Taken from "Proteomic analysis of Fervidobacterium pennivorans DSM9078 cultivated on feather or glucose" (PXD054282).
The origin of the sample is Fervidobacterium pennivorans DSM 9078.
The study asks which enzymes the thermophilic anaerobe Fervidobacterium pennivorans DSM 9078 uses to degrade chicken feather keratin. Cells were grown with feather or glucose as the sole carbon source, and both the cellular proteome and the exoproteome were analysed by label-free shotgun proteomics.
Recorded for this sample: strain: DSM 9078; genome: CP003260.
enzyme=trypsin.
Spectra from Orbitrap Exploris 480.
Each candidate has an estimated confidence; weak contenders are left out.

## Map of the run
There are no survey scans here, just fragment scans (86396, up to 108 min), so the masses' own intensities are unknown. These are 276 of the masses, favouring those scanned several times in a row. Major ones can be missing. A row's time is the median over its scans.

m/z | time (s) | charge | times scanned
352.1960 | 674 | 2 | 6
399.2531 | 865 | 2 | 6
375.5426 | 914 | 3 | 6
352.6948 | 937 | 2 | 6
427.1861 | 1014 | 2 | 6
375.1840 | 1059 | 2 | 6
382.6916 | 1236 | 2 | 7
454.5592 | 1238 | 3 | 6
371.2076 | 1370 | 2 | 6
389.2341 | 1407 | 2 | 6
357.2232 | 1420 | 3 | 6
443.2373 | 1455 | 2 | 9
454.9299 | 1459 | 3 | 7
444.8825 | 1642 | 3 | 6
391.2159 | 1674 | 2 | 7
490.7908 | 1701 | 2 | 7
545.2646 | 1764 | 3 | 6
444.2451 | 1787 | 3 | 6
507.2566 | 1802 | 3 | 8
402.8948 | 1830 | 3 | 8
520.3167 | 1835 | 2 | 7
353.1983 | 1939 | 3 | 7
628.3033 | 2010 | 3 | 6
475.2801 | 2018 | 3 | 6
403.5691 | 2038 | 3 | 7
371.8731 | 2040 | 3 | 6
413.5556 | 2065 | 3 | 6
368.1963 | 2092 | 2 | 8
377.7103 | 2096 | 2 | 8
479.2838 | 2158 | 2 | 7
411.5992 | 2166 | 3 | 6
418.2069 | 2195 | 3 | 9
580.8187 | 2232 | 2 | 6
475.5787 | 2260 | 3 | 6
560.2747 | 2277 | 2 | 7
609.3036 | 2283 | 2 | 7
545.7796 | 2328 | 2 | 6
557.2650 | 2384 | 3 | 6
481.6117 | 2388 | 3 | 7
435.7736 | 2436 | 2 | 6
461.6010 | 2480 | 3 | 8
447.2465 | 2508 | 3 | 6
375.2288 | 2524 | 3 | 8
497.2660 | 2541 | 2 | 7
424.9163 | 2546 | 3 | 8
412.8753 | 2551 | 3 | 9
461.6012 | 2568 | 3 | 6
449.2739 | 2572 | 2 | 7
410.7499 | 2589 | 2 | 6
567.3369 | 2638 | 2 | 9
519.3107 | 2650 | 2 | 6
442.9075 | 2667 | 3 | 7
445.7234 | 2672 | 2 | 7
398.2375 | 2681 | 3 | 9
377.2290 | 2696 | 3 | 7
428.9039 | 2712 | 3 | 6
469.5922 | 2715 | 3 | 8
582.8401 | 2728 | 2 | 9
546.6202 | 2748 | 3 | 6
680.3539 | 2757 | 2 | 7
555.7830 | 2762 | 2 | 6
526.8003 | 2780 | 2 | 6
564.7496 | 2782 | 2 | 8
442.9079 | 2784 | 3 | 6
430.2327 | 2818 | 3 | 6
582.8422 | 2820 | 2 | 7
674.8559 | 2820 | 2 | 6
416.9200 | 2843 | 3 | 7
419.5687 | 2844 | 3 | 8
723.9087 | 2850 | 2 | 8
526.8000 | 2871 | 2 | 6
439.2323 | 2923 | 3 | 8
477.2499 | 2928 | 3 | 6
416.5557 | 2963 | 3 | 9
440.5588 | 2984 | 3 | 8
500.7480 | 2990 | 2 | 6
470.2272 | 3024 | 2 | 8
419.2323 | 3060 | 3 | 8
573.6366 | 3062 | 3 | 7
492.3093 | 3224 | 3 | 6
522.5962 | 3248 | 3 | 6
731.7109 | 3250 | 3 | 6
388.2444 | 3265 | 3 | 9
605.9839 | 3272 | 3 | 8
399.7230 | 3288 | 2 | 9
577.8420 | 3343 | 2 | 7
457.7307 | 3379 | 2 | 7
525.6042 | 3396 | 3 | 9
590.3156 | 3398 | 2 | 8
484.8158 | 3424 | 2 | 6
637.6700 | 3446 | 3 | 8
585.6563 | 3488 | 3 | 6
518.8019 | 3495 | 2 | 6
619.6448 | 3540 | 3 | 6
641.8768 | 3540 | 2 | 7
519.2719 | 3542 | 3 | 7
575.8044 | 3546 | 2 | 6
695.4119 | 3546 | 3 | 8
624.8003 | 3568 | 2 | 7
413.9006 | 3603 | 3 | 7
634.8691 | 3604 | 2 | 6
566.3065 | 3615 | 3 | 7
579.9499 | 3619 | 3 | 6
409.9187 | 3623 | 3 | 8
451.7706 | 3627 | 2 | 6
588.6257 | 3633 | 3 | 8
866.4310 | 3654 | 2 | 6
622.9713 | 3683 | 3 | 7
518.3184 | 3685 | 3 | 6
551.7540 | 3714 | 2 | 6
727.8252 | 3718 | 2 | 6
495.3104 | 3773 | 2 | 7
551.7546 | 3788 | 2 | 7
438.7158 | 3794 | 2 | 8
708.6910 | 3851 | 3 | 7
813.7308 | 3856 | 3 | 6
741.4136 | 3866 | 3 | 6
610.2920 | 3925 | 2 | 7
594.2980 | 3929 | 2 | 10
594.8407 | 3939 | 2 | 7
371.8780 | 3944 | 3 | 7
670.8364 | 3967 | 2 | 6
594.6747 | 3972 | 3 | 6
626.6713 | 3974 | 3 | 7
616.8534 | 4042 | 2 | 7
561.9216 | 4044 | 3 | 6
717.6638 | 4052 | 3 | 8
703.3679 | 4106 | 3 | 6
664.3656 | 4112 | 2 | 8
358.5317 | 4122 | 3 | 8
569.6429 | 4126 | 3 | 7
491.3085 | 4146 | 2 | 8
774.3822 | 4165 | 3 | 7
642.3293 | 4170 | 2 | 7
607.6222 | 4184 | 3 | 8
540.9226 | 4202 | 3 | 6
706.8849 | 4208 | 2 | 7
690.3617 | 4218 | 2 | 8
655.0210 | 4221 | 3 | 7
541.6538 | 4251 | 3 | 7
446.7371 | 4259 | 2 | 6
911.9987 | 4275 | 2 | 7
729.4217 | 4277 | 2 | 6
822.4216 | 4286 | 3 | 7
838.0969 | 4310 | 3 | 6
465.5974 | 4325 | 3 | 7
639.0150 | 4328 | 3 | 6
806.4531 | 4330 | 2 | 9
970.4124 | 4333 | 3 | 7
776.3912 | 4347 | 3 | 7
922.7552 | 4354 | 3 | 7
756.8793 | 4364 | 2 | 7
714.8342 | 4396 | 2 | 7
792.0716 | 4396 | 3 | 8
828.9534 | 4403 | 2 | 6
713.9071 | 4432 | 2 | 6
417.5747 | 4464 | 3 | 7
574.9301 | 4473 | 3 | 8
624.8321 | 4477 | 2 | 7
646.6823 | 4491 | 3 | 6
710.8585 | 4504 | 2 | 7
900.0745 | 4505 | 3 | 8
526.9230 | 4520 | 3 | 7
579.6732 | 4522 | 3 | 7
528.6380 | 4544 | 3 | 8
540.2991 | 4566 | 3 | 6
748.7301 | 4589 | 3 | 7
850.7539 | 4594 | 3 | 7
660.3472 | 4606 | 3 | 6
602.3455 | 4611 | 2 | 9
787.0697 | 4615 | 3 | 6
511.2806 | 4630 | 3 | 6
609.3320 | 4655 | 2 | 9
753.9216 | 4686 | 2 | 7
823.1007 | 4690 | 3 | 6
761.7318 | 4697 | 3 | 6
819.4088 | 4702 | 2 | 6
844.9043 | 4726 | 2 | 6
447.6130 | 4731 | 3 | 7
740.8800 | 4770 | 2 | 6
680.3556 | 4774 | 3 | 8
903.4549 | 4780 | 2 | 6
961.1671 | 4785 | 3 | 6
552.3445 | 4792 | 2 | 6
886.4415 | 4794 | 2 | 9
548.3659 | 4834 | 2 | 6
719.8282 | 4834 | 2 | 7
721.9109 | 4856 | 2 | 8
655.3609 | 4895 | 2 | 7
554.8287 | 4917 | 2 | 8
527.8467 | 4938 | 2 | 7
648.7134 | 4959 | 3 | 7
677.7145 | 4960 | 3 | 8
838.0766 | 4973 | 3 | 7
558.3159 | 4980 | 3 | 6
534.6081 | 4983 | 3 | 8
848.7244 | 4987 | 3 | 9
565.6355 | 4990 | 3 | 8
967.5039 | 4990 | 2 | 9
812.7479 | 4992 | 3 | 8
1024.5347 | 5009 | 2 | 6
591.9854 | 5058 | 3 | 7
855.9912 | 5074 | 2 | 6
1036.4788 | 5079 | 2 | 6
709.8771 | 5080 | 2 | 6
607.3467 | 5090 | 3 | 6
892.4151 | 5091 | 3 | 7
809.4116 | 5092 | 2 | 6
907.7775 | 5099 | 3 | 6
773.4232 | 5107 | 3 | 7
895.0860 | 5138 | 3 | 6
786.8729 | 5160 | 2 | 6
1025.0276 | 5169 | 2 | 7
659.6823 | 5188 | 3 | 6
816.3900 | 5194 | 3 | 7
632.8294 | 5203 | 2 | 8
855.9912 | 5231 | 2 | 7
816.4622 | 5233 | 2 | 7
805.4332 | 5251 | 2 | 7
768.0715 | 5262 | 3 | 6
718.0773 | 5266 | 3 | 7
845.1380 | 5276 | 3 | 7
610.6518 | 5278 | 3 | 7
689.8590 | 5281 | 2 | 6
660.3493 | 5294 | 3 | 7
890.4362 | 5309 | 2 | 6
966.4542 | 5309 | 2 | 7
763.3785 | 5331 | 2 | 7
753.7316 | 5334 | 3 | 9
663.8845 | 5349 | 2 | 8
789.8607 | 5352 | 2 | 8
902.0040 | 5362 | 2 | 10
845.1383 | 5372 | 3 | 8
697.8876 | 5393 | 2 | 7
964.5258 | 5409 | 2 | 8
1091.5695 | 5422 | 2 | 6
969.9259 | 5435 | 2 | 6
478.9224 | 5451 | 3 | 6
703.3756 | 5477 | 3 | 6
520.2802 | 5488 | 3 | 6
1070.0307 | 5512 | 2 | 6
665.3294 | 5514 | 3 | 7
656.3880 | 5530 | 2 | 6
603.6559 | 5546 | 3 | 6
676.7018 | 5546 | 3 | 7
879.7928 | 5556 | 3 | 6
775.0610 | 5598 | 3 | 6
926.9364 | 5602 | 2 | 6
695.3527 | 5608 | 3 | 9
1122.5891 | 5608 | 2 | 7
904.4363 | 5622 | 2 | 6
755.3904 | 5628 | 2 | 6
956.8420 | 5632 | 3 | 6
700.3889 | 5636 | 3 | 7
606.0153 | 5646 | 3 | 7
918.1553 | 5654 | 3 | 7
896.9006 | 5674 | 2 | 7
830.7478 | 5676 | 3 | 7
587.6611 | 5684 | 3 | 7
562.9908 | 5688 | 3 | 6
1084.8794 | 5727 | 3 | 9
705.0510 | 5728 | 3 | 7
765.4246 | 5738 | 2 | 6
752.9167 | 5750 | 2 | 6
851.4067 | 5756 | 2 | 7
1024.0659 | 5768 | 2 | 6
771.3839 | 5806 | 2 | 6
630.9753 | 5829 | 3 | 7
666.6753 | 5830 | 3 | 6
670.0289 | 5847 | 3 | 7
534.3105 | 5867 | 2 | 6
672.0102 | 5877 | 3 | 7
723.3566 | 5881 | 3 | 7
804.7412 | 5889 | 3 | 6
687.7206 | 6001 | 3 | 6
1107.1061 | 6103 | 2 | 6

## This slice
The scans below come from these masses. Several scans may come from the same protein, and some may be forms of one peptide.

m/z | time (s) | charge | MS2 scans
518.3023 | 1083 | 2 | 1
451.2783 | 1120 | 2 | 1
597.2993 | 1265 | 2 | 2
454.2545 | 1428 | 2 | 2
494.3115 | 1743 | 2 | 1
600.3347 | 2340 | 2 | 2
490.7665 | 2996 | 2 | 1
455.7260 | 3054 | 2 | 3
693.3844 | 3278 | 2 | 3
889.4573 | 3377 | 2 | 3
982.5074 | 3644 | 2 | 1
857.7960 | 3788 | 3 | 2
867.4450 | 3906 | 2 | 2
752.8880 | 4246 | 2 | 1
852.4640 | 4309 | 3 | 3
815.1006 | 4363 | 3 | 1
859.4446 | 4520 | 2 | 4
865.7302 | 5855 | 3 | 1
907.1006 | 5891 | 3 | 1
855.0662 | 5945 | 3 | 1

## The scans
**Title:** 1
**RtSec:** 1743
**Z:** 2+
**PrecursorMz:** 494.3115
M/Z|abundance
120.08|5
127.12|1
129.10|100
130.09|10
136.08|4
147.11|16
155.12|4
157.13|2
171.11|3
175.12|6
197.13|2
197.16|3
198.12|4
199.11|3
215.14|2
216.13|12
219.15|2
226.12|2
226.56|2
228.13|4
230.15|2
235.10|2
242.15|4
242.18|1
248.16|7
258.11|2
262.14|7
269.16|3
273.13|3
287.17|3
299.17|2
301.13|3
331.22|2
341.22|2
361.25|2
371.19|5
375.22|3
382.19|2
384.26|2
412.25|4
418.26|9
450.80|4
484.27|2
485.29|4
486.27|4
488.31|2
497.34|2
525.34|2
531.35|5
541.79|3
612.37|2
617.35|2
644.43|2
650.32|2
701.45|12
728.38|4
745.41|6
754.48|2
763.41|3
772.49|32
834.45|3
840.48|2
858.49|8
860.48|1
Sequence: SKAGLIGLTK
Match probability: 0.99
Competing matches: none close
Source protein: Ketoreductase domain-containing protein (Ferpe_0886, H9UBV5)
Peaks accounted for: 129.10: y1-H2O, 130.09: y1-NH3, 147.11: y1, 198.12: b2-H2O, 199.11: b2-NH3, 216.13: b2, 230.15: y2-H2O, 242.15: int(AGL), 248.16: y2, 269.16: b3-H2O, 287.17: b3, 341.22: int(GLIG), 361.25: y3, 412.25: b9-H2O 2+, 418.26: y4, 450.80: y9 2+, 531.35: y5, 644.43: y6, 701.45: y7, 754.48: y8-H2O, 772.49: y8

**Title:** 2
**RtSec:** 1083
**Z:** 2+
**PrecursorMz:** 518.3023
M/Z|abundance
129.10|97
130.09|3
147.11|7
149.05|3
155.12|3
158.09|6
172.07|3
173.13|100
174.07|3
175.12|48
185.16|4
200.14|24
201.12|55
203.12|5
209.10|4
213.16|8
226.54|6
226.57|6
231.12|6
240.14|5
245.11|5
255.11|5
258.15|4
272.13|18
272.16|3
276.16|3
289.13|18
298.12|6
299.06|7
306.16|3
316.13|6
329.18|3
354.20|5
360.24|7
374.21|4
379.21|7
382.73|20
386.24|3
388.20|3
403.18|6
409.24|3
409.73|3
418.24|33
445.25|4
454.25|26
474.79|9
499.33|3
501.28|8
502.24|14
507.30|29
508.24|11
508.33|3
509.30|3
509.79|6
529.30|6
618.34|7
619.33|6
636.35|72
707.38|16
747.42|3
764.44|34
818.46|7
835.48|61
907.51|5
Sequence: SLAKEFGRK
Match probability: 0.99
Competing matches: none close
Source protein: Ketoreductase domain-containing protein (Ferpe_0886, H9UBV5)
Peaks accounted for: 129.10: y1-H2O, 130.09: y1-NH3, 147.11: y1, 173.13: a2, 200.14: int(AK), 201.12: b2, 240.14: int(KE-H2O), 258.15: int(KE), 272.16: b3, 329.18: int(AKE), 360.24: y3, 374.21: y6-NH3 2+, 382.73: y6 2+, 409.24: y7-H2O 2+, 409.73: y7-NH3 2+, 418.24: y7 2+, 445.25: b8 2+, 474.79: y8 2+, 507.30: y4, 509.30: precursor-H2O 2+, 509.79: precursor-NH3 2+, 529.30: b5, 618.34: y5-H2O, 636.35: y5, 747.42: y6-NH3, 764.44: y6, 818.46: y7-NH3, 835.48: y7

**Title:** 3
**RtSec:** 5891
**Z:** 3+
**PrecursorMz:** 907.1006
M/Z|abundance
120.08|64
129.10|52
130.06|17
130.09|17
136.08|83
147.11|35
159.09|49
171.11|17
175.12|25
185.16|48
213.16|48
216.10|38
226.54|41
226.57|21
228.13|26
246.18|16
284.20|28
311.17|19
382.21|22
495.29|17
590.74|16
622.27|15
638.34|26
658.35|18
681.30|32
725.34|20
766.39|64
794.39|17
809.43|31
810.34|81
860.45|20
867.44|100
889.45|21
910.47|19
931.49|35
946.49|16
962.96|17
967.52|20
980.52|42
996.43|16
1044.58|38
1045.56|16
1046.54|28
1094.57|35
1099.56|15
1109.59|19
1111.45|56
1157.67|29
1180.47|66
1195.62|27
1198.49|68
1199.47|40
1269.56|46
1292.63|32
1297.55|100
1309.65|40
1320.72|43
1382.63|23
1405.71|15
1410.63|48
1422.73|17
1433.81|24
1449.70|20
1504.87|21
Sequence: RMTYEEWDSVINTNLTGAFNMVK
Match probability: 0.99
Competing matches: none close
Source protein: Ketoreductase domain-containing protein (Ferpe_0886, H9UBV5)
Peaks accounted for: 120.08: F immonium, 129.10: y1-H2O, 130.09: y1-NH3, 136.08: Y immonium, 147.11: y1, 159.09: W immonium, 185.16: int(VI-CO), 213.16: int(VI), 216.10: int(NT), 228.13: int(IN), 246.18: y2, 590.74: b9-H2O 2+, 638.34: y5, 681.30: b5, 766.39: y7, 810.34: b6, 867.44: y8, 980.52: y9, 996.43: b7, 1094.57: y10, 1111.45: b8, 1180.47: b9-H2O, 1195.62: y11, 1198.49: b9, 1269.56: a10, 1292.63: y12-NH3, 1297.55: b10, 1309.65: y12, 1382.63: a11, 1405.71: y13-NH3, 1410.63: b11, 1422.73: y13

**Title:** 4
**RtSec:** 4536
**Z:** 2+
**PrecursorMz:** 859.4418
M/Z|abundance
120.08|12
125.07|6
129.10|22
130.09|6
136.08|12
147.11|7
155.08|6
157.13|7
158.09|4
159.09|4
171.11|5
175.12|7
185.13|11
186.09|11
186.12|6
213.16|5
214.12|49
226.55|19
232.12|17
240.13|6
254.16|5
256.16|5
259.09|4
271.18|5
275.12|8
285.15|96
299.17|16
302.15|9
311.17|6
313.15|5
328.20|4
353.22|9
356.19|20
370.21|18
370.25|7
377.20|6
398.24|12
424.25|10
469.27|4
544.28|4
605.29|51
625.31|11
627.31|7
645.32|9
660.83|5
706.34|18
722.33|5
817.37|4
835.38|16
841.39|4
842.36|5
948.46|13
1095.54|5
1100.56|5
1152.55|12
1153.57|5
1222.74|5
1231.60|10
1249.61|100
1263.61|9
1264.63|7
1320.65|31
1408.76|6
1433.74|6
Sequence: VNAIAPGFIETPMTEK
Match probability: 0.99
Competing matches: none close
Source protein: Ketoreductase domain-containing protein (Ferpe_0886, H9UBV5)
Peaks accounted for: 120.08: F immonium, 129.10: y1-H2O, 130.09: y1-NH3, 147.11: y1, 155.08: int(PG), 157.13: int(AI-CO), 158.09: int(NA-CO), 185.13: int(AI), 186.09: int(NA), 186.12: a2, 214.12: b2, 256.16: int(AIA), 285.15: b3, 299.17: int(NAI), 302.15: int(PGF), 370.21: int(NAIA), 377.20: y3, 398.24: b4, 469.27: b5, 605.29: y5, 625.31: y11 2+, 645.32: int(PGFIET), 660.83: y12 2+, 706.34: y6, 817.37: y7-H2O, 835.38: y7, 948.46: y8, 1095.54: y9, 1152.55: y10, 1231.60: y11-H2O, 1249.61: y11, 1320.65: y12, 1433.74: y13

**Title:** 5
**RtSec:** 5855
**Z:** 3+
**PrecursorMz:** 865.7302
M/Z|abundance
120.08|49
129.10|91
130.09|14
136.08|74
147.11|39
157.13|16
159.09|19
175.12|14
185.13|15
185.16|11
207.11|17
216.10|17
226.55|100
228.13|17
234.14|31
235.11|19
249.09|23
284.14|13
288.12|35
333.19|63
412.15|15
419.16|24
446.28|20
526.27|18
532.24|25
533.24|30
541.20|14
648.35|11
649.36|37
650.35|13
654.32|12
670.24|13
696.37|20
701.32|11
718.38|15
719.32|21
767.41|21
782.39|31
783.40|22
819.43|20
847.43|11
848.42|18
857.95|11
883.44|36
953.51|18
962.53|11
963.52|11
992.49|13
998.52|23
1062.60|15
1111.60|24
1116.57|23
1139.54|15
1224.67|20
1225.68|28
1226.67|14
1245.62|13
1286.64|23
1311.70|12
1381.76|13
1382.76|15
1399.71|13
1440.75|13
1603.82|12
Sequence: M[Oxidation]TYEEWDSVINTNLTGAFNM[Oxidation]VK
Match probability: 0.90
Competing matches: none close
Source protein: Ketoreductase domain-containing protein (Ferpe_0886, H9UBV5)
Peaks accounted for: 120.08: F immonium, 129.10: y1-H2O, 130.09: y1-NH3, 136.08: Y immonium, 147.11: y1, 159.09: W immonium, 249.09: b2, 412.15: b3, 541.20: b4, 654.32: y5, 670.24: b5, 782.39: y7, 819.43: y8-CH4SO, 883.44: y8

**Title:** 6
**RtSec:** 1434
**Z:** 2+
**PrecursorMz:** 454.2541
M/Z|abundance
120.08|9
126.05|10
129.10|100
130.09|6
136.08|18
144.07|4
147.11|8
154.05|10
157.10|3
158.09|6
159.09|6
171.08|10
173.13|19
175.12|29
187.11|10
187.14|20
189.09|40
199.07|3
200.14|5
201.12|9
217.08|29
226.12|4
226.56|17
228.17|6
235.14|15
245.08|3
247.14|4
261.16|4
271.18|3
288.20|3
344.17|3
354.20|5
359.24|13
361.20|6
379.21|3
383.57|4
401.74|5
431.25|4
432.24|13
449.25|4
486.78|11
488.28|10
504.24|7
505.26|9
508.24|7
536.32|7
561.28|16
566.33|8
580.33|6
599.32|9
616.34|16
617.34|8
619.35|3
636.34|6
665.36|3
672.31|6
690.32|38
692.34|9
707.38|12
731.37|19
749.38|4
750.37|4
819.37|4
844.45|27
Against scan 2, the neutral mass is about 128.10 Da lighter. Recurring here: scan 2's b2. Moved by the same mass, divided by the ion's charge: scan 2's y4 to 379.21 (y3 here), y5 to 508.24 (y4 here), y6 to 636.34 (y5 here), y7 to 707.38 (y6 here), y7 2+ to 354.20 (y6 2+ here).
Sequence: SLAKEFGR
Match probability: 0.90
Competing matches: none close
Source protein: Ketoreductase domain-containing protein (Ferpe_0886, H9UBV5)
Peaks accounted for: 120.08: F immonium, 158.09: y1-NH3, 173.13: a2, 175.12: y1, 201.12: b2, 354.20: y6 2+, 361.20: y3-H2O, 379.21: y3, 508.24: y4, 636.34: y5, 707.38: y6
Probably mixed in: KYVKIDQEAIR/3 at m/z 454.93, with 288.20: y2, 359.24: y3, 488.28: y4, 616.34: y5, 731.37: y6, 844.45: y7

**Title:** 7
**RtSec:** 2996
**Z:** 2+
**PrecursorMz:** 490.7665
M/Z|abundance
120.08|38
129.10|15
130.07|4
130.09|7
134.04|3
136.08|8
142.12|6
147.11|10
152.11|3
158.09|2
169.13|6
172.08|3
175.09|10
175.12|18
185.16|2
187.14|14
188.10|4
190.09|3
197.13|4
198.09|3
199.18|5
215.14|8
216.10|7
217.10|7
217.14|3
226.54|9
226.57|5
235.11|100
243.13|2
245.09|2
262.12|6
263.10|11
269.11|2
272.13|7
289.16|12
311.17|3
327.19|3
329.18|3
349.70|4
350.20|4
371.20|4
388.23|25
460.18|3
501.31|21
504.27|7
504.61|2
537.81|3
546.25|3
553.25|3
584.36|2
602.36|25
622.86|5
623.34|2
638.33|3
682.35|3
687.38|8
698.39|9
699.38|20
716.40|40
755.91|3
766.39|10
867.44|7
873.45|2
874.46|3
Against scan 3, the neutral mass is about 1738.76 Da lighter. Recurring here: that scan's y1, y5, y7 and y8.
Sequence: LTGAFNMVK
Match probability: 0.60
Competing matches: anything else - 0.40
Source protein: Ketoreductase domain-containing protein (Ferpe_0886, H9UBV5), if the peptide is right
Peaks accounted for: 120.08: F immonium, 129.10: y1-H2O, 130.09: y1-NH3, 147.11: y1, 187.14: a2, 197.13: b2-H2O, 215.14: b2, 638.33: y5, 766.39: y7, 867.44: y8

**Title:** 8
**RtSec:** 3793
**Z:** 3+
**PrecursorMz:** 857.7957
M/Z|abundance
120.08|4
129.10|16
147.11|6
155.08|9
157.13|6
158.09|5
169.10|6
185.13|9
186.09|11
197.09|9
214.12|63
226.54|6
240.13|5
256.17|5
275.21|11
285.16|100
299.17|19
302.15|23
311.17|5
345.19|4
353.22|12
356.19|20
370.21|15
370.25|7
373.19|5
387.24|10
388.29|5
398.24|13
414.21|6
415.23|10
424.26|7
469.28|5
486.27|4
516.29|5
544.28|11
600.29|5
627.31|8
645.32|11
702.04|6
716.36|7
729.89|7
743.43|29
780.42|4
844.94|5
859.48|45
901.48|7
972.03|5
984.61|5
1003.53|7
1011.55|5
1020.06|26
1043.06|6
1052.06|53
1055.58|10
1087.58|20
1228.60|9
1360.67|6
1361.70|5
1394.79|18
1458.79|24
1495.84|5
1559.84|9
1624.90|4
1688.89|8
Compared with scan 4, this peptide measures about 853.50 Da heavier. Recurring here: scan 4's b2, b3, b4, b5 and y1. Shifted by that mass, divided by the ion's charge: scan 4's y5 to 1458.79 (y12 here), y6 to 1559.84 (y13 here), y7 to 1688.89 (y14 here), y11 2+ to 1052.06 (y18 2+ here), y12 2+ to 1087.58 (y19 2+ here).
Sequence: VNAIAPGFIETPM[Oxidation]TEKLPEEIKK
Match probability: 0.99
Competing matches: none close
Source protein: Ketoreductase domain-containing protein (Ferpe_0886, H9UBV5)
Peaks accounted for: 120.08: F immonium, 129.10: y1-H2O, 147.11: y1, 155.08: int(PG), 157.13: int(AI-CO), 158.09: int(NA-CO), 169.10: int(AP), 185.13: int(AI), 186.09: int(NA), 197.09: b2-NH3, 214.12: b2, 256.17: int(AIA), 275.21: y2, 285.16: b3, 299.17: int(NAI), 302.15: int(PGF), 370.21: int(NAIA), 373.19: int(APGF), 388.29: y3, 398.24: b4, 415.23: int(PGFI), 469.28: b5, 544.28: int(PGFIE), 645.32: int(PGFIET), 716.36: int(PM[Oxidation]TEKL), 729.89: y12 2+, 743.43: y6, 780.42: y13 2+, 844.94: y14 2+, 901.48: y15 2+, 984.61: y8, 1003.53: y17 2+, 1020.06: y18-CH4SO 2+, 1043.06: y18-H2O 2+, 1052.06: y18 2+, 1055.58: y19-CH4SO 2+, 1087.58: y19 2+, 1394.79: y12-CH4SO, 1458.79: y12, 1495.84: y13-CH4SO, 1559.84: y13, 1688.89: y14

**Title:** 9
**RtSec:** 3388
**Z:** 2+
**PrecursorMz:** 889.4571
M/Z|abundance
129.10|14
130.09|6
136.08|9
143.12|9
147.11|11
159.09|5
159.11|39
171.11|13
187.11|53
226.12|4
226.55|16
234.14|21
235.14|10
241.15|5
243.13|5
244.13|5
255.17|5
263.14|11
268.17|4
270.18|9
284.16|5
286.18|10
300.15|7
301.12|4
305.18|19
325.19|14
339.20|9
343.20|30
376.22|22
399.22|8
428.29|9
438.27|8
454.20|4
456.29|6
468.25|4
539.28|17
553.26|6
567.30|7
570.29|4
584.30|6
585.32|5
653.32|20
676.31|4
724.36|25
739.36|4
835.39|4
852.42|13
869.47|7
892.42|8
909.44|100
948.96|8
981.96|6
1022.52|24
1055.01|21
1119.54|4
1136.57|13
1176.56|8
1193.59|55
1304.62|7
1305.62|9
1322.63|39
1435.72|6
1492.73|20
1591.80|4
Sequence: SVVGLEGNIGQANYAASK
Match probability: 0.99
Competing matches: none close
Source protein: Ketoreductase domain-containing protein (Ferpe_0886, H9UBV5)
Peaks accounted for: 129.10: y1-H2O, 130.09: y1-NH3, 136.08: Y immonium, 143.12: int(GL-CO), 147.11: y1, 159.11: a2, 171.11: int(GL), 187.11: b2, 234.14: y2, 243.13: int(LE), 268.17: b3-H2O, 270.18: int(VGL), 286.18: b3, 300.15: int(GLE), 301.12: int(EGN), 305.18: y3, 325.19: b4-H2O, 343.20: b4, 376.22: y4, 399.22: int(VGLE), 428.29: a5, 438.27: b5-H2O, 456.29: b5, 539.28: y5, 585.32: b6, 653.32: y6, 724.36: y7, 739.36: b8-NH3, 835.39: y8-NH3, 852.42: y8, 869.47: b9, 892.42: y9-NH3, 909.44: y9, 1022.52: y10, 1119.54: y11-NH3, 1136.57: y11, 1176.56: y12-NH3, 1193.59: y12, 1304.62: y13-H2O, 1305.62: y13-NH3, 1322.63: y13, 1435.72: y14, 1492.73: y15, 1591.80: y16

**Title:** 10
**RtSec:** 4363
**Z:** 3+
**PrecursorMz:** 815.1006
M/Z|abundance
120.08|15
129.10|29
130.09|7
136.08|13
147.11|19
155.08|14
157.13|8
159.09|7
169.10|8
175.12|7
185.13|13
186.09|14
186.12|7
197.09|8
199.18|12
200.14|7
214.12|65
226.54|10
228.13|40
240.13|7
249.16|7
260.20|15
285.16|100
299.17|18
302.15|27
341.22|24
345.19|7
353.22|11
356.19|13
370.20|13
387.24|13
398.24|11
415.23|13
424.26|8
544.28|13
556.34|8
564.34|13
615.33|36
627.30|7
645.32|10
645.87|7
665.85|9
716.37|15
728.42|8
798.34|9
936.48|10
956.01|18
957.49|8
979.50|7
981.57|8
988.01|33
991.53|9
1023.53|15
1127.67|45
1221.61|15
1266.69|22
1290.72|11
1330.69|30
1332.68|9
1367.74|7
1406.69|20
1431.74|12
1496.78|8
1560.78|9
Relative to scan 8, this peptide measures about 128.09 Da lighter. The peaks in common include that scan's b2, b3, b4 and y1. Moved by the same mass, divided by the ion's charge: scan 8's y6 to 615.33 (y5 here), y12 to 1330.69 (y11 here), y12 2+ to 665.85 (y11 2+ here), y13 to 1431.74 (y12 here), y13 2+ to 716.37 (y12 2+ here).
Sequence: VNAIAPGFIETPM[Oxidation]TEKLPEEIK
Match probability: 0.99
Competing matches: none close
Source protein: Ketoreductase domain-containing protein (Ferpe_0886, H9UBV5)
Peaks accounted for: 120.08: F immonium, 129.10: y1-H2O, 130.09: y1-NH3, 147.11: y1, 155.08: int(PG), 157.13: int(AI-CO), 169.10: int(AP), 185.13: int(AI), 186.09: int(NA), 186.12: a2, 197.09: b2-NH3, 214.12: b2, 260.20: y2, 285.16: b3, 299.17: int(NAI), 302.15: int(PGF), 398.24: b4, 415.23: int(PGFI), 544.28: int(PGFIE), 615.33: y5, 645.32: int(PGFIET), 665.85: y11 2+, 716.37: y12 2+, 728.42: y6, 956.01: y17-CH4SO 2+, 988.01: y17 2+, 991.53: y18-CH4SO 2+, 1023.53: y18 2+, 1266.69: y11-CH4SO, 1330.69: y11, 1367.74: y12-CH4SO, 1431.74: y12, 1496.78: y13-CH4SO, 1560.78: y13

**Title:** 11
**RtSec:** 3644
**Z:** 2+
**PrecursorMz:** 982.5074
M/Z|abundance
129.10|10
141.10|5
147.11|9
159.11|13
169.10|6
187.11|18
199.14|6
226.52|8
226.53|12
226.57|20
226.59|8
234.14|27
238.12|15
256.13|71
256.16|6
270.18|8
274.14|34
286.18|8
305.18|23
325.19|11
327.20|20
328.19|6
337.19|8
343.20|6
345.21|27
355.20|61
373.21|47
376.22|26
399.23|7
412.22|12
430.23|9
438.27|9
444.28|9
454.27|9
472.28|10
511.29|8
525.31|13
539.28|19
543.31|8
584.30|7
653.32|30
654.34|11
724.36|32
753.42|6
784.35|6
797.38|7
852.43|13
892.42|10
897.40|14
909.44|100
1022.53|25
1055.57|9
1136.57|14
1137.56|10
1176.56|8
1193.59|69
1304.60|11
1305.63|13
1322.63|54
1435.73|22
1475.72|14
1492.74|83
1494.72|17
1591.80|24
Against scan 9, this peptide measures about 186.10 Da heavier. Recurring here: that scan's y9, y10, y11, y12, y13, y14, y15 and y16. Shifted by that mass: that scan's b2 to 373.21 (b4 here), b3 to 472.28 (b5 here), b9 to 1055.57 (b11 here).
Sequence: VSSVVGLEGNIGQANYAASK
Match probability: 0.99
Competing matches: none close
Source protein: Ketoreductase domain-containing protein (Ferpe_0886, H9UBV5)
Peaks accounted for: 129.10: y1-H2O, 147.11: y1, 159.11: a2, 169.10: b2-H2O, 187.11: b2, 199.14: int(VV), 234.14: y2, 256.13: b3-H2O, 256.16: int(VVG), 270.18: int(VGL), 274.14: b3, 286.18: int(SVV), 305.18: y3, 343.20: int(SVVG), 345.21: a4, 355.20: b4-H2O, 373.21: b4, 376.22: y4, 399.23: int(VGLE), 444.28: a5, 454.27: b5-H2O, 472.28: b5, 511.29: b6-H2O, 539.28: y5, 653.32: y6, 724.36: y7, 753.42: b8-H2O, 892.42: y9-NH3, 909.44: y9, 1022.53: y10, 1055.57: b11, 1136.57: y11, 1176.56: y12-NH3, 1193.59: y12, 1322.63: y13, 1435.73: y14, 1475.72: y15-NH3, 1492.74: y15, 1591.80: y16

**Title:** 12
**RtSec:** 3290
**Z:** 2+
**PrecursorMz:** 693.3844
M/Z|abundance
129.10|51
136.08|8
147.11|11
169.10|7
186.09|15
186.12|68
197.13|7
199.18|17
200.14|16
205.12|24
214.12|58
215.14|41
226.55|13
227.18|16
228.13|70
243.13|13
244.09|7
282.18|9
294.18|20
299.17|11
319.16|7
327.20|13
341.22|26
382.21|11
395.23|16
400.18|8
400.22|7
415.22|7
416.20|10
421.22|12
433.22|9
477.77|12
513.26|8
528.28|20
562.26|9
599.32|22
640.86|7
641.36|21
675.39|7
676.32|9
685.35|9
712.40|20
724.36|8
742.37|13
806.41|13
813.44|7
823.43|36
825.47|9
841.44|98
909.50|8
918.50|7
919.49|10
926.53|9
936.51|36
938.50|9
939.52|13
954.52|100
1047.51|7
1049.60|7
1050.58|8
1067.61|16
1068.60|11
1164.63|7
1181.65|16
Sequence: EIAKNEGVIINVS
Match probability: 0.99
Competing matches: none close
Source protein: Ketoreductase domain-containing protein (Ferpe_0886, H9UBV5)
Peaks accounted for: 186.12: int(NV-CO), 199.18: int(II-CO), 200.14: int(AK), 205.12: y2, 214.12: int(NV), 215.14: a2, 227.18: int(II), 228.13: int(IN), 243.13: b2, 244.09: int(NE), 319.16: y3, 327.20: int(INV), 341.22: int(IIN), 415.22: y4-NH3, 421.22: b8 2+, 477.77: b9 2+, 640.86: b12 2+, 685.35: b6, 724.36: b7-H2O, 742.37: b7, 813.44: y8-NH3, 823.43: b8-H2O, 841.44: b8, 926.53: a9, 936.51: b9-H2O, 954.52: b9, 1049.60: b10-H2O, 1050.58: b10-NH3, 1067.61: b10, 1164.63: b11-NH3, 1181.65: b11

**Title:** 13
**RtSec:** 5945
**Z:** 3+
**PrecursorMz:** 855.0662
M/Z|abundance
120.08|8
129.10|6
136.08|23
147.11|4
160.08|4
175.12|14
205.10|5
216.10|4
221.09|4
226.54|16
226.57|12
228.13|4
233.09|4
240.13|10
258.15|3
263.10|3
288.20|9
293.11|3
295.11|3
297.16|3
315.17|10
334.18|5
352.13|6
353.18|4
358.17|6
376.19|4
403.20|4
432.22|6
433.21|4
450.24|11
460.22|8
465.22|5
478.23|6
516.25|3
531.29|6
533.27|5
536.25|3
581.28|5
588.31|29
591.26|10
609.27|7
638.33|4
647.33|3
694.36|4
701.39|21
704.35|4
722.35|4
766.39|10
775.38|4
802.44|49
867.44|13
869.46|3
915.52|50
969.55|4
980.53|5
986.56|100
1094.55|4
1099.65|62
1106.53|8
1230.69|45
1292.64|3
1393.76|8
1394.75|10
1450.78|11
Relative to scan 3, the neutral mass is about 156.10 Da lighter. The peaks in common include scan 3's y1, y5, y7 and y8.
Sequence: MTYEEWDSVINTNLTGAFNMVK
Match probability: 0.90
Competing matches: none close
Source protein: Ketoreductase domain-containing protein (Ferpe_0886, H9UBV5)
Peaks accounted for: 120.08: F immonium, 129.10: y1-H2O, 136.08: Y immonium, 147.11: y1, 205.10: a2, 233.09: b2, 638.33: y5, 766.39: y7, 867.44: y8, 1292.64: y12-NH3

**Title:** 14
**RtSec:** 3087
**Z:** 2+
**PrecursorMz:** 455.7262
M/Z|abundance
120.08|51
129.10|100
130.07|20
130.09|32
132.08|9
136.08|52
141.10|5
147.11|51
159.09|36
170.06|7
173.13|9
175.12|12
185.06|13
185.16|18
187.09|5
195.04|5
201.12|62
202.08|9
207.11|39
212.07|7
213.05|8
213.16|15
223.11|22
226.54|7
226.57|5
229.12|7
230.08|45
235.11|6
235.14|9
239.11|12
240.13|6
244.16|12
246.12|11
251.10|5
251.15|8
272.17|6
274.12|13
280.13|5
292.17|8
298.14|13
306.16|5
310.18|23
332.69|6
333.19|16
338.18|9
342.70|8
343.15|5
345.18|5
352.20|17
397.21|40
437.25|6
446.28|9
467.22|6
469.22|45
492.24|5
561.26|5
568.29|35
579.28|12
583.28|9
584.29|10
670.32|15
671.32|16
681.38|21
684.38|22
Sequence: DNLVYRM
Match probability: 0.95
Competing matches: none close
Source protein: Ketoreductase domain-containing protein (Ferpe_0886, H9UBV5)
Peaks accounted for: 136.08: Y immonium, 202.08: a2, 212.07: b2-H2O, 213.05: b2-NH3, 230.08: b2, 306.16: y2, 469.22: y3, 568.29: y4, 681.38: y5

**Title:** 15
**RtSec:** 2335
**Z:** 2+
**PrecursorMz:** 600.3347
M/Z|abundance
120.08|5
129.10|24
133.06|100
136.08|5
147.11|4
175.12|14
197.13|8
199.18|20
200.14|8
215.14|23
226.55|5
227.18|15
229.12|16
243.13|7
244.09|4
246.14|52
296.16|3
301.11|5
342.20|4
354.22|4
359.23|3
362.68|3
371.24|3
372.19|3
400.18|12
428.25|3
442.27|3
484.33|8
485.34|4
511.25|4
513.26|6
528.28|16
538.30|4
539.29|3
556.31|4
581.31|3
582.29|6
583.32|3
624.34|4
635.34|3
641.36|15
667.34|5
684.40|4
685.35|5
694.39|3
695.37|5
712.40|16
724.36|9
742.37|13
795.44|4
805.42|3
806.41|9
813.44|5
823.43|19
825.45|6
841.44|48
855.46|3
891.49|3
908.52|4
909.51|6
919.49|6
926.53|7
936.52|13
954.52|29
Relative to scan 12, this peptide measures about 186.10 Da lighter. Shared peaks include scan 12's b2, b6, b7, b8 and b9. Moved by the same mass: scan 12's y3 to 133.06 (y1 here).
Sequence: EIAKNEGVIIN
Match probability: 0.99
Competing matches: none close
Source protein: Ketoreductase domain-containing protein (Ferpe_0886, H9UBV5)
Peaks accounted for: 133.06: y1, 199.18: int(II-CO), 200.14: int(AK), 215.14: a2, 227.18: int(II), 229.12: y2-NH3, 243.13: b2, 244.09: int(NE), 246.14: y2, 296.16: b3-H2O, 301.11: int(NEG), 342.20: y3-NH3, 359.23: y3, 362.68: b7-H2O 2+, 372.19: int(KNE), 400.18: int(NEGV), 442.27: b4, 538.30: b5-H2O, 556.31: b5, 667.34: b6-H2O, 685.35: b6, 724.36: b7-H2O, 742.37: b7, 813.44: a8, 823.43: b8-H2O, 841.44: b8, 926.53: a9, 936.52: b9-H2O, 954.52: b9

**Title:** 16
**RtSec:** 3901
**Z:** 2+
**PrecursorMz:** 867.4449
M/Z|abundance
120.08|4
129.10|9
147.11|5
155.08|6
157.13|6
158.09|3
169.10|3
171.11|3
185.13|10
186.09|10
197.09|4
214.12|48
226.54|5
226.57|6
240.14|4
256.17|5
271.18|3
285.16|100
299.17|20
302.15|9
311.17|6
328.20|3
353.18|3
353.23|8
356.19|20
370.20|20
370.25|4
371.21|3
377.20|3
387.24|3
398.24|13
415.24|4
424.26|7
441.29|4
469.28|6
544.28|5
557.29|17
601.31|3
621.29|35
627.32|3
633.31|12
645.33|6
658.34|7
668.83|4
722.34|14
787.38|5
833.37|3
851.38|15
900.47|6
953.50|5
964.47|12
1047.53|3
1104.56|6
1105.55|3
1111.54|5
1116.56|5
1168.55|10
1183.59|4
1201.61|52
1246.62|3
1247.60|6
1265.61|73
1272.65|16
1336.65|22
Relative to scan 4, this peptide measures about 16.01 Da heavier. The peaks in common include scan 4's b2, b3, b4, b5, y1 and y3. Shifted by that mass: scan 4's y5 to 621.29, y6 to 722.34, y7 to 851.38, y8 to 964.47, y9 to 1111.54.
Sequence: VNAIAPGFIETPM[Oxidation]TEK
Match probability: 0.99
Competing matches: none close
Source protein: Ketoreductase domain-containing protein (Ferpe_0886, H9UBV5)
Peaks accounted for: 120.08: F immonium, 129.10: y1-H2O, 147.11: y1, 155.08: int(PG), 157.13: int(AI-CO), 158.09: int(NA-CO), 169.10: int(AP), 185.13: int(AI), 186.09: int(NA), 197.09: b2-NH3, 214.12: b2, 256.17: int(AIA), 285.16: b3, 299.17: int(NAI), 302.15: int(PGF), 377.20: y3, 398.24: b4, 415.24: int(PGFI), 441.29: a5, 469.28: b5, 544.28: int(PGFIE), 557.29: y5-CH4SO, 601.31: y11-CH4SO 2+, 621.29: y5, 633.31: y11 2+, 645.33: int(PGFIET), 658.34: y6-CH4SO, 668.83: y12 2+, 722.34: y6, 787.38: y7-CH4SO, 833.37: y7-H2O, 851.38: y7, 900.47: y8-CH4SO, 964.47: y8, 1104.56: y10-CH4SO, 1111.54: y9, 1168.55: y10, 1201.61: y11-CH4SO, 1247.60: y11-H2O, 1265.61: y11, 1272.65: y12-CH4SO, 1336.65: y12

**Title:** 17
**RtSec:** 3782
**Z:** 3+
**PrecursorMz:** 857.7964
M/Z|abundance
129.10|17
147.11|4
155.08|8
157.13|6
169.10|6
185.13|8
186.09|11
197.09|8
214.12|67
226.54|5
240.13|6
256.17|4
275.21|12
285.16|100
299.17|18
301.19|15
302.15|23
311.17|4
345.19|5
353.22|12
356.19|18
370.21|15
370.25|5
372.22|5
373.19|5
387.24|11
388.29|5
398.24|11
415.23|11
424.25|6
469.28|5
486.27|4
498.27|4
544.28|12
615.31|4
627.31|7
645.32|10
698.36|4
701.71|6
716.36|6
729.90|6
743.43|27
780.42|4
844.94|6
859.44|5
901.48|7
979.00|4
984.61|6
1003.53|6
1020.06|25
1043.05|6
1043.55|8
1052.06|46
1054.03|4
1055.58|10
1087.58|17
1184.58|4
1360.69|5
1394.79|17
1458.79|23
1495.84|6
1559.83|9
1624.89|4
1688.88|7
The same precursor as scan 8 and at about the same time. The peaks in common include that scan's y13, y13 2+, y14, y14 2+, y15 2+, y17 2+, y18 2+ and y19 2+.
Sequence: VNAIAPGFIETPM[Oxidation]TEKLPEEIKK
Match probability: 0.99
Competing matches: none close
Source protein: Ketoreductase domain-containing protein (Ferpe_0886, H9UBV5)
Peaks accounted for: 129.10: y1-H2O, 147.11: y1, 155.08: int(PG), 157.13: int(AI-CO), 169.10: int(AP), 185.13: int(AI), 186.09: int(NA), 197.09: b2-NH3, 214.12: b2, 256.17: int(AIA), 275.21: y2, 285.16: b3, 299.17: int(NAI), 302.15: int(PGF), 370.21: int(NAIA), 372.22: y6 2+, 373.19: int(APGF), 388.29: y3, 398.24: b4, 415.23: int(PGFI), 469.28: b5, 544.28: int(PGFIE), 645.32: int(PGFIET), 716.36: int(PM[Oxidation]TEKL), 729.90: y12 2+, 743.43: y6, 780.42: y13 2+, 844.94: y14 2+, 901.48: y15 2+, 984.61: y8, 1003.53: y17 2+, 1020.06: y18-CH4SO 2+, 1043.05: y18-H2O 2+, 1043.55: y18-NH3 2+, 1052.06: y18 2+, 1055.58: y19-CH4SO 2+, 1087.58: y19 2+, 1394.79: y12-CH4SO, 1458.79: y12, 1495.84: y13-CH4SO, 1559.83: y13, 1624.89: y14-CH4SO, 1688.88: y14

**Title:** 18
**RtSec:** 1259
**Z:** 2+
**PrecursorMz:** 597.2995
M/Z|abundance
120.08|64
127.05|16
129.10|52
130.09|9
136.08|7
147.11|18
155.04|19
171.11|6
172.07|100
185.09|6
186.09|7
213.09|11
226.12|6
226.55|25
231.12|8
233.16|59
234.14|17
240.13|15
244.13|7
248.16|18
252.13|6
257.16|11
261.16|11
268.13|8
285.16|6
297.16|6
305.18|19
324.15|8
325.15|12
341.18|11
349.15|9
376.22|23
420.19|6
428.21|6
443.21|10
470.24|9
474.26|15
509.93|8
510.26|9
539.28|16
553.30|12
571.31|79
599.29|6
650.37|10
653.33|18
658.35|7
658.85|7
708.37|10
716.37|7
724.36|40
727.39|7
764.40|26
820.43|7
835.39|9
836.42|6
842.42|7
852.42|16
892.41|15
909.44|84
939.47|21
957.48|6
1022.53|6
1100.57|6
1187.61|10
Compared with scan 9, this peptide measures about 584.32 Da lighter. Recurring here: that scan's y3, y4, y5, y6, y7, y8, y9 and y10. Moved by the same mass: that scan's b9 to 285.16 (b3 here).
Sequence: GNIGQANYAASK
Match probability: 0.99
Competing matches: none close
Source protein: Ketoreductase domain-containing protein (Ferpe_0886, H9UBV5)
Peaks accounted for: 129.10: y1-H2O, 130.09: y1-NH3, 136.08: Y immonium, 147.11: y1, 155.04: b2-NH3, 171.11: int(IG), 172.07: b2, 186.09: int(GQ), 234.14: y2, 257.16: a3, 268.13: b3-NH3, 285.16: b3, 305.18: y3, 325.15: b4-NH3, 349.15: int(ANY), 376.22: y4, 420.19: int(ANYA), 470.24: b5, 539.28: y5, 653.33: y6, 724.36: y7, 835.39: y8-NH3, 852.42: y8, 892.41: y9-NH3, 909.44: y9, 1022.53: y10

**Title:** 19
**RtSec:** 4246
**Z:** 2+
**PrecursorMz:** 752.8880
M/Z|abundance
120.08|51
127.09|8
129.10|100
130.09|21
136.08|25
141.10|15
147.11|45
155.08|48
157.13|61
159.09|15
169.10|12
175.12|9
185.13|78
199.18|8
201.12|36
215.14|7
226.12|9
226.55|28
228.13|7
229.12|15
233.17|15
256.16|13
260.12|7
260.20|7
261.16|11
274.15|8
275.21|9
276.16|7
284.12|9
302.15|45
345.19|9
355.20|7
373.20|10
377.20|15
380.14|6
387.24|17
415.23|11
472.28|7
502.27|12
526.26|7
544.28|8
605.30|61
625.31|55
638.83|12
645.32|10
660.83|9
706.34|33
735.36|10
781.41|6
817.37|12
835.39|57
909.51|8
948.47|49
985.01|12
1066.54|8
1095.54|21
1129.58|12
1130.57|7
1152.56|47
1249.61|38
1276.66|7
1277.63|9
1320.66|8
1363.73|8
Relative to scan 4, this peptide measures about 213.11 Da lighter. Shared peaks include that scan's y7, y8, y9, y10, y11, y11 2+, y12 and y12 2+. Shifted by that mass: that scan's b4 to 185.13 (b2 here), b5 to 256.16 (b3 here).
Sequence: AIAPGFIETPMTEK
Match probability: 0.99
Competing matches: none close
Source protein: Ketoreductase domain-containing protein (Ferpe_0886, H9UBV5)
Peaks accounted for: 120.08: F immonium, 127.09: int(PG-CO), 129.10: y1-H2O, 130.09: y1-NH3, 141.10: int(AP-CO), 147.11: y1, 155.08: int(PG), 157.13: a2, 169.10: int(AP), 185.13: b2, 226.12: int(APG), 233.17: int(FI-CO), 256.16: b3, 261.16: int(FI), 276.16: y2, 302.15: int(PGF), 377.20: y3, 415.23: int(PGFI), 544.28: int(PGFIE), 605.30: y5, 625.31: y11 2+, 645.32: int(PGFIET), 660.83: y12 2+, 706.34: y6, 817.37: y7-H2O, 835.39: y7, 948.47: y8, 1095.54: y9, 1152.56: y10, 1249.61: y11, 1320.66: y12

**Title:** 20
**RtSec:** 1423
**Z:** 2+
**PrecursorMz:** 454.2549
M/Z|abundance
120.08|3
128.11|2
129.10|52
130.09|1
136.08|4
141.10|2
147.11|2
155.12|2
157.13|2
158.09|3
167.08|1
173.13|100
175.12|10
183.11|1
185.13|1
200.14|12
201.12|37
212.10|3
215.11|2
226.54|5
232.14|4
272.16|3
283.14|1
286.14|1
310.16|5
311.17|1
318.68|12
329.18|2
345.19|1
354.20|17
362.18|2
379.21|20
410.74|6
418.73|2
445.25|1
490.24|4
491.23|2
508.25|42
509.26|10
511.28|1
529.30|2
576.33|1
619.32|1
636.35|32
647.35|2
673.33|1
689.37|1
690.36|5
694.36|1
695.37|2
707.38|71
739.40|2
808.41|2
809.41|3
The same precursor as scan 6 and at about the same time. The peaks in common include scan 6's b2, y1, y3, y5, y6 and y6 2+.
Sequence: SLAKEFGR
Match probability: 0.99
Competing matches: none close
Source protein: Ketoreductase domain-containing protein (Ferpe_0886, H9UBV5)
Peaks accounted for: 120.08: F immonium, 157.13: int(LA-CO), 158.09: y1-NH3, 173.13: a2, 175.12: y1, 183.11: b2-H2O, 185.13: int(LA), 200.14: int(AK), 201.12: b2, 215.11: y2-NH3, 232.14: y2, 272.16: b3, 310.16: y5-NH3 2+, 311.17: int(AKE-H2O), 318.68: y5 2+, 329.18: int(AKE), 345.19: y6-H2O 2+, 354.20: y6 2+, 362.18: y3-NH3, 379.21: y3, 410.74: y7 2+, 445.25: precursor-H2O 2+, 490.24: y4-H2O, 511.28: b5-H2O, 529.30: b5, 619.32: y5-NH3, 636.35: y5, 689.37: y6-H2O, 690.36: y6-NH3, 707.38: y6

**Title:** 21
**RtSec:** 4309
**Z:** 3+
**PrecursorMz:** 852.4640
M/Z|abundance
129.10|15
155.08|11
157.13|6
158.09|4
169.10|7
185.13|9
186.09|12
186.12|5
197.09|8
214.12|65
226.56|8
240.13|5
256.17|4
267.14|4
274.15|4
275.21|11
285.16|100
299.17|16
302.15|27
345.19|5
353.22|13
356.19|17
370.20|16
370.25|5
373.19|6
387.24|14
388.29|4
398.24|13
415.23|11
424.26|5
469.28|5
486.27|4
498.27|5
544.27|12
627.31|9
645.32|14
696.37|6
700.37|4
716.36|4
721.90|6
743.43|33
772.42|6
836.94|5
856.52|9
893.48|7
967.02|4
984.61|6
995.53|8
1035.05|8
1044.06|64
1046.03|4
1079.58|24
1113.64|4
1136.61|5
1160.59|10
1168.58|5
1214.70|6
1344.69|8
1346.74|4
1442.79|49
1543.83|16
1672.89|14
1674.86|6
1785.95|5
Relative to scan 8, the neutral mass is about 16.00 Da lighter. Shared peaks include that scan's b2, b3, b4, b5, y2, y3, y6 and y8. Shifted by that mass, divided by the ion's charge: that scan's y12 to 1442.79, y12 2+ to 721.90, y13 to 1543.83, y13 2+ to 772.42, y14 to 1672.89.
Sequence: VNAIAPGFIETPMTEKLPEEIKK
Match probability: 0.99
Competing matches: none close
Source protein: Ketoreductase domain-containing protein (Ferpe_0886, H9UBV5)
Peaks accounted for: 129.10: y1-H2O, 155.08: int(PG), 157.13: int(AI-CO), 158.09: int(NA-CO), 169.10: int(AP), 185.13: int(AI), 186.09: int(NA), 186.12: a2, 197.09: b2-NH3, 214.12: b2, 256.17: int(AIA), 267.14: b3-H2O, 275.21: y2, 285.16: b3, 299.17: int(NAI), 302.15: int(PGF), 373.19: int(APGF), 388.29: y3, 398.24: b4, 415.23: int(PGFI), 469.28: b5, 544.27: int(PGFIE), 645.32: int(PGFIET), 700.37: int(PMTEKL), 721.90: y12 2+, 743.43: y6, 772.42: y13 2+, 836.94: y14 2+, 856.52: y7, 893.48: y15 2+, 967.02: y16 2+, 984.61: y8, 995.53: y17 2+, 1035.05: y18-H2O 2+, 1044.06: y18 2+, 1079.58: y19 2+, 1113.64: y9, 1214.70: y10, 1442.79: y12, 1543.83: y13, 1672.89: y14, 1785.95: y15

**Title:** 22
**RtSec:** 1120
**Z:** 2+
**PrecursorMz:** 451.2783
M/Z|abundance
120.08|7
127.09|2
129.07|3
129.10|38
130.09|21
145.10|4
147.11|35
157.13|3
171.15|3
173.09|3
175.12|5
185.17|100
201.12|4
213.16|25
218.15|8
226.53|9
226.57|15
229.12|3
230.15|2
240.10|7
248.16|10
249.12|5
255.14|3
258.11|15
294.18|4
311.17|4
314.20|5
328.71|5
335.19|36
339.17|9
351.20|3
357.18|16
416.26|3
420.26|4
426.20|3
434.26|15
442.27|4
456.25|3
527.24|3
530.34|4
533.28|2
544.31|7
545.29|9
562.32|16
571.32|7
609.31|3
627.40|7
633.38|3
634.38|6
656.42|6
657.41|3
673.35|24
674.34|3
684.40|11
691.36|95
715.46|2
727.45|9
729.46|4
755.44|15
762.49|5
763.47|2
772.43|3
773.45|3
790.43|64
Sequence: ATIREIAK
Match probability: 0.75
Competing matches: anything else - 0.25
Source protein: Ketoreductase domain-containing protein (Ferpe_0886, H9UBV5), if the peptide is right
Peaks accounted for: 129.10: y1-H2O, 130.09: y1-NH3, 145.10: a2, 147.11: y1, 173.09: b2, 201.12: y2-NH3, 218.15: y2, 442.27: b4, 571.32: b5, 684.40: b6, 727.45: a7, 729.46: y6, 755.44: b7

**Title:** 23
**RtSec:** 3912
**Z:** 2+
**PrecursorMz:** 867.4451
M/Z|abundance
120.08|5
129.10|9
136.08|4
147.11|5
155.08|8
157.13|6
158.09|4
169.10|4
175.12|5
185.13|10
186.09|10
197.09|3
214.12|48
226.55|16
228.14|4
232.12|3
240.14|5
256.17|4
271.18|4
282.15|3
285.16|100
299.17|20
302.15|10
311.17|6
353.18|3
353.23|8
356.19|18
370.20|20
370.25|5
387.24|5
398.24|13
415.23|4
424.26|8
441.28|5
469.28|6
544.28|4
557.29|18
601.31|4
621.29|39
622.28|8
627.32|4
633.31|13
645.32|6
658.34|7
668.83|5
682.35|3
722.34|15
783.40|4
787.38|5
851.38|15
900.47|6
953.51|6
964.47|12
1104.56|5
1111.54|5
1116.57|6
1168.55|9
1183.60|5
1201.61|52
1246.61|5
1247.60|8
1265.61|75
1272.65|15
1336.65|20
Same precursor as scan 16 and at about the same time. Recurring here: scan 16's y7, y8, y9, y10, y11, y11 2+, y12 and y12 2+.
Sequence: VNAIAPGFIETPM[Oxidation]TEK
Match probability: 0.99
Competing matches: none close
Source protein: Ketoreductase domain-containing protein (Ferpe_0886, H9UBV5)
Peaks accounted for: 120.08: F immonium, 129.10: y1-H2O, 147.11: y1, 155.08: int(PG), 157.13: int(AI-CO), 158.09: int(NA-CO), 169.10: int(AP), 185.13: int(AI), 186.09: int(NA), 197.09: b2-NH3, 214.12: b2, 256.17: int(AIA), 285.16: b3, 299.17: int(NAI), 302.15: int(PGF), 398.24: b4, 415.23: int(PGFI), 441.28: a5, 469.28: b5, 544.28: int(PGFIE), 557.29: y5-CH4SO, 601.31: y11-CH4SO 2+, 621.29: y5, 633.31: y11 2+, 645.32: int(PGFIET), 658.34: y6-CH4SO, 668.83: y12 2+, 722.34: y6, 787.38: y7-CH4SO, 851.38: y7, 900.47: y8-CH4SO, 964.47: y8, 1104.56: y10-CH4SO, 1111.54: y9, 1168.55: y10, 1201.61: y11-CH4SO, 1247.60: y11-H2O, 1265.61: y11, 1272.65: y12-CH4SO, 1336.65: y12

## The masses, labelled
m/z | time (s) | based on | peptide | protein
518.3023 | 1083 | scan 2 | SLAKEFGRK | Ketoreductase domain-containing protein (H9UBV5)
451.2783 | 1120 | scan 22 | ATIREIAK (uncertain) | Ketoreductase domain-containing protein (H9UBV5), if the peptide is right
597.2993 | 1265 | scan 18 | GNIGQANYAASK | Ketoreductase domain-containing protein (H9UBV5)
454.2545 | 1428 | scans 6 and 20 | SLAKEFGR | Ketoreductase domain-containing protein (H9UBV5)
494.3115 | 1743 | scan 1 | SKAGLIGLTK | Ketoreductase domain-containing protein (H9UBV5)
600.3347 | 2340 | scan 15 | EIAKNEGVIIN | Ketoreductase domain-containing protein (H9UBV5)
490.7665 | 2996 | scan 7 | LTGAFNMVK (uncertain) | Ketoreductase domain-containing protein (H9UBV5), if the peptide is right
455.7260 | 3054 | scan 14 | DNLVYRM | Ketoreductase domain-containing protein (H9UBV5)
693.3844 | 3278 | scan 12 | EIAKNEGVIINVS | Ketoreductase domain-containing protein (H9UBV5)
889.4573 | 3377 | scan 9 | SVVGLEGNIGQANYAASK | Ketoreductase domain-containing protein (H9UBV5)
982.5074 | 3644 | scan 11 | VSSVVGLEGNIGQANYAASK | Ketoreductase domain-containing protein (H9UBV5)
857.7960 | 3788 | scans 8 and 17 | VNAIAPGFIETPM[Oxidation]TEKLPEEIKK | Ketoreductase domain-containing protein (H9UBV5)
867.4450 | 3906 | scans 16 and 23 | VNAIAPGFIETPM[Oxidation]TEK | Ketoreductase domain-containing protein (H9UBV5)
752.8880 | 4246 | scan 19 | AIAPGFIETPMTEK | Ketoreductase domain-containing protein (H9UBV5)
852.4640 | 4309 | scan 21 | VNAIAPGFIETPMTEKLPEEIKK | Ketoreductase domain-containing protein (H9UBV5)
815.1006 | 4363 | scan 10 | VNAIAPGFIETPM[Oxidation]TEKLPEEIK | Ketoreductase domain-containing protein (H9UBV5)
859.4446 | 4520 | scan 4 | VNAIAPGFIETPMTEK | Ketoreductase domain-containing protein (H9UBV5)
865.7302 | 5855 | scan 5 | M[Oxidation]TYEEWDSVINTNLTGAFNM[Oxidation]VK | Ketoreductase domain-containing protein (H9UBV5)
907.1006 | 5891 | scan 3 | RMTYEEWDSVINTNLTGAFNMVK | Ketoreductase domain-containing protein (H9UBV5)
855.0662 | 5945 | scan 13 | MTYEEWDSVINTNLTGAFNMVK | Ketoreductase domain-containing protein (H9UBV5)

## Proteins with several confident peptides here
- Scans 1, 2, 3, 4, 5, 6, 8, 9, 10, 11, 12, 13, 14, 15, 16, 17, 18, 19, 20, 21 and 23: 15 peptides of Ketoreductase domain-containing protein (Ferpe_0886, H9UBV5). These scans cover residues 89-116, 121-168 and 172-194 of its 238 residues. Scans 7 and 22 may belong here too.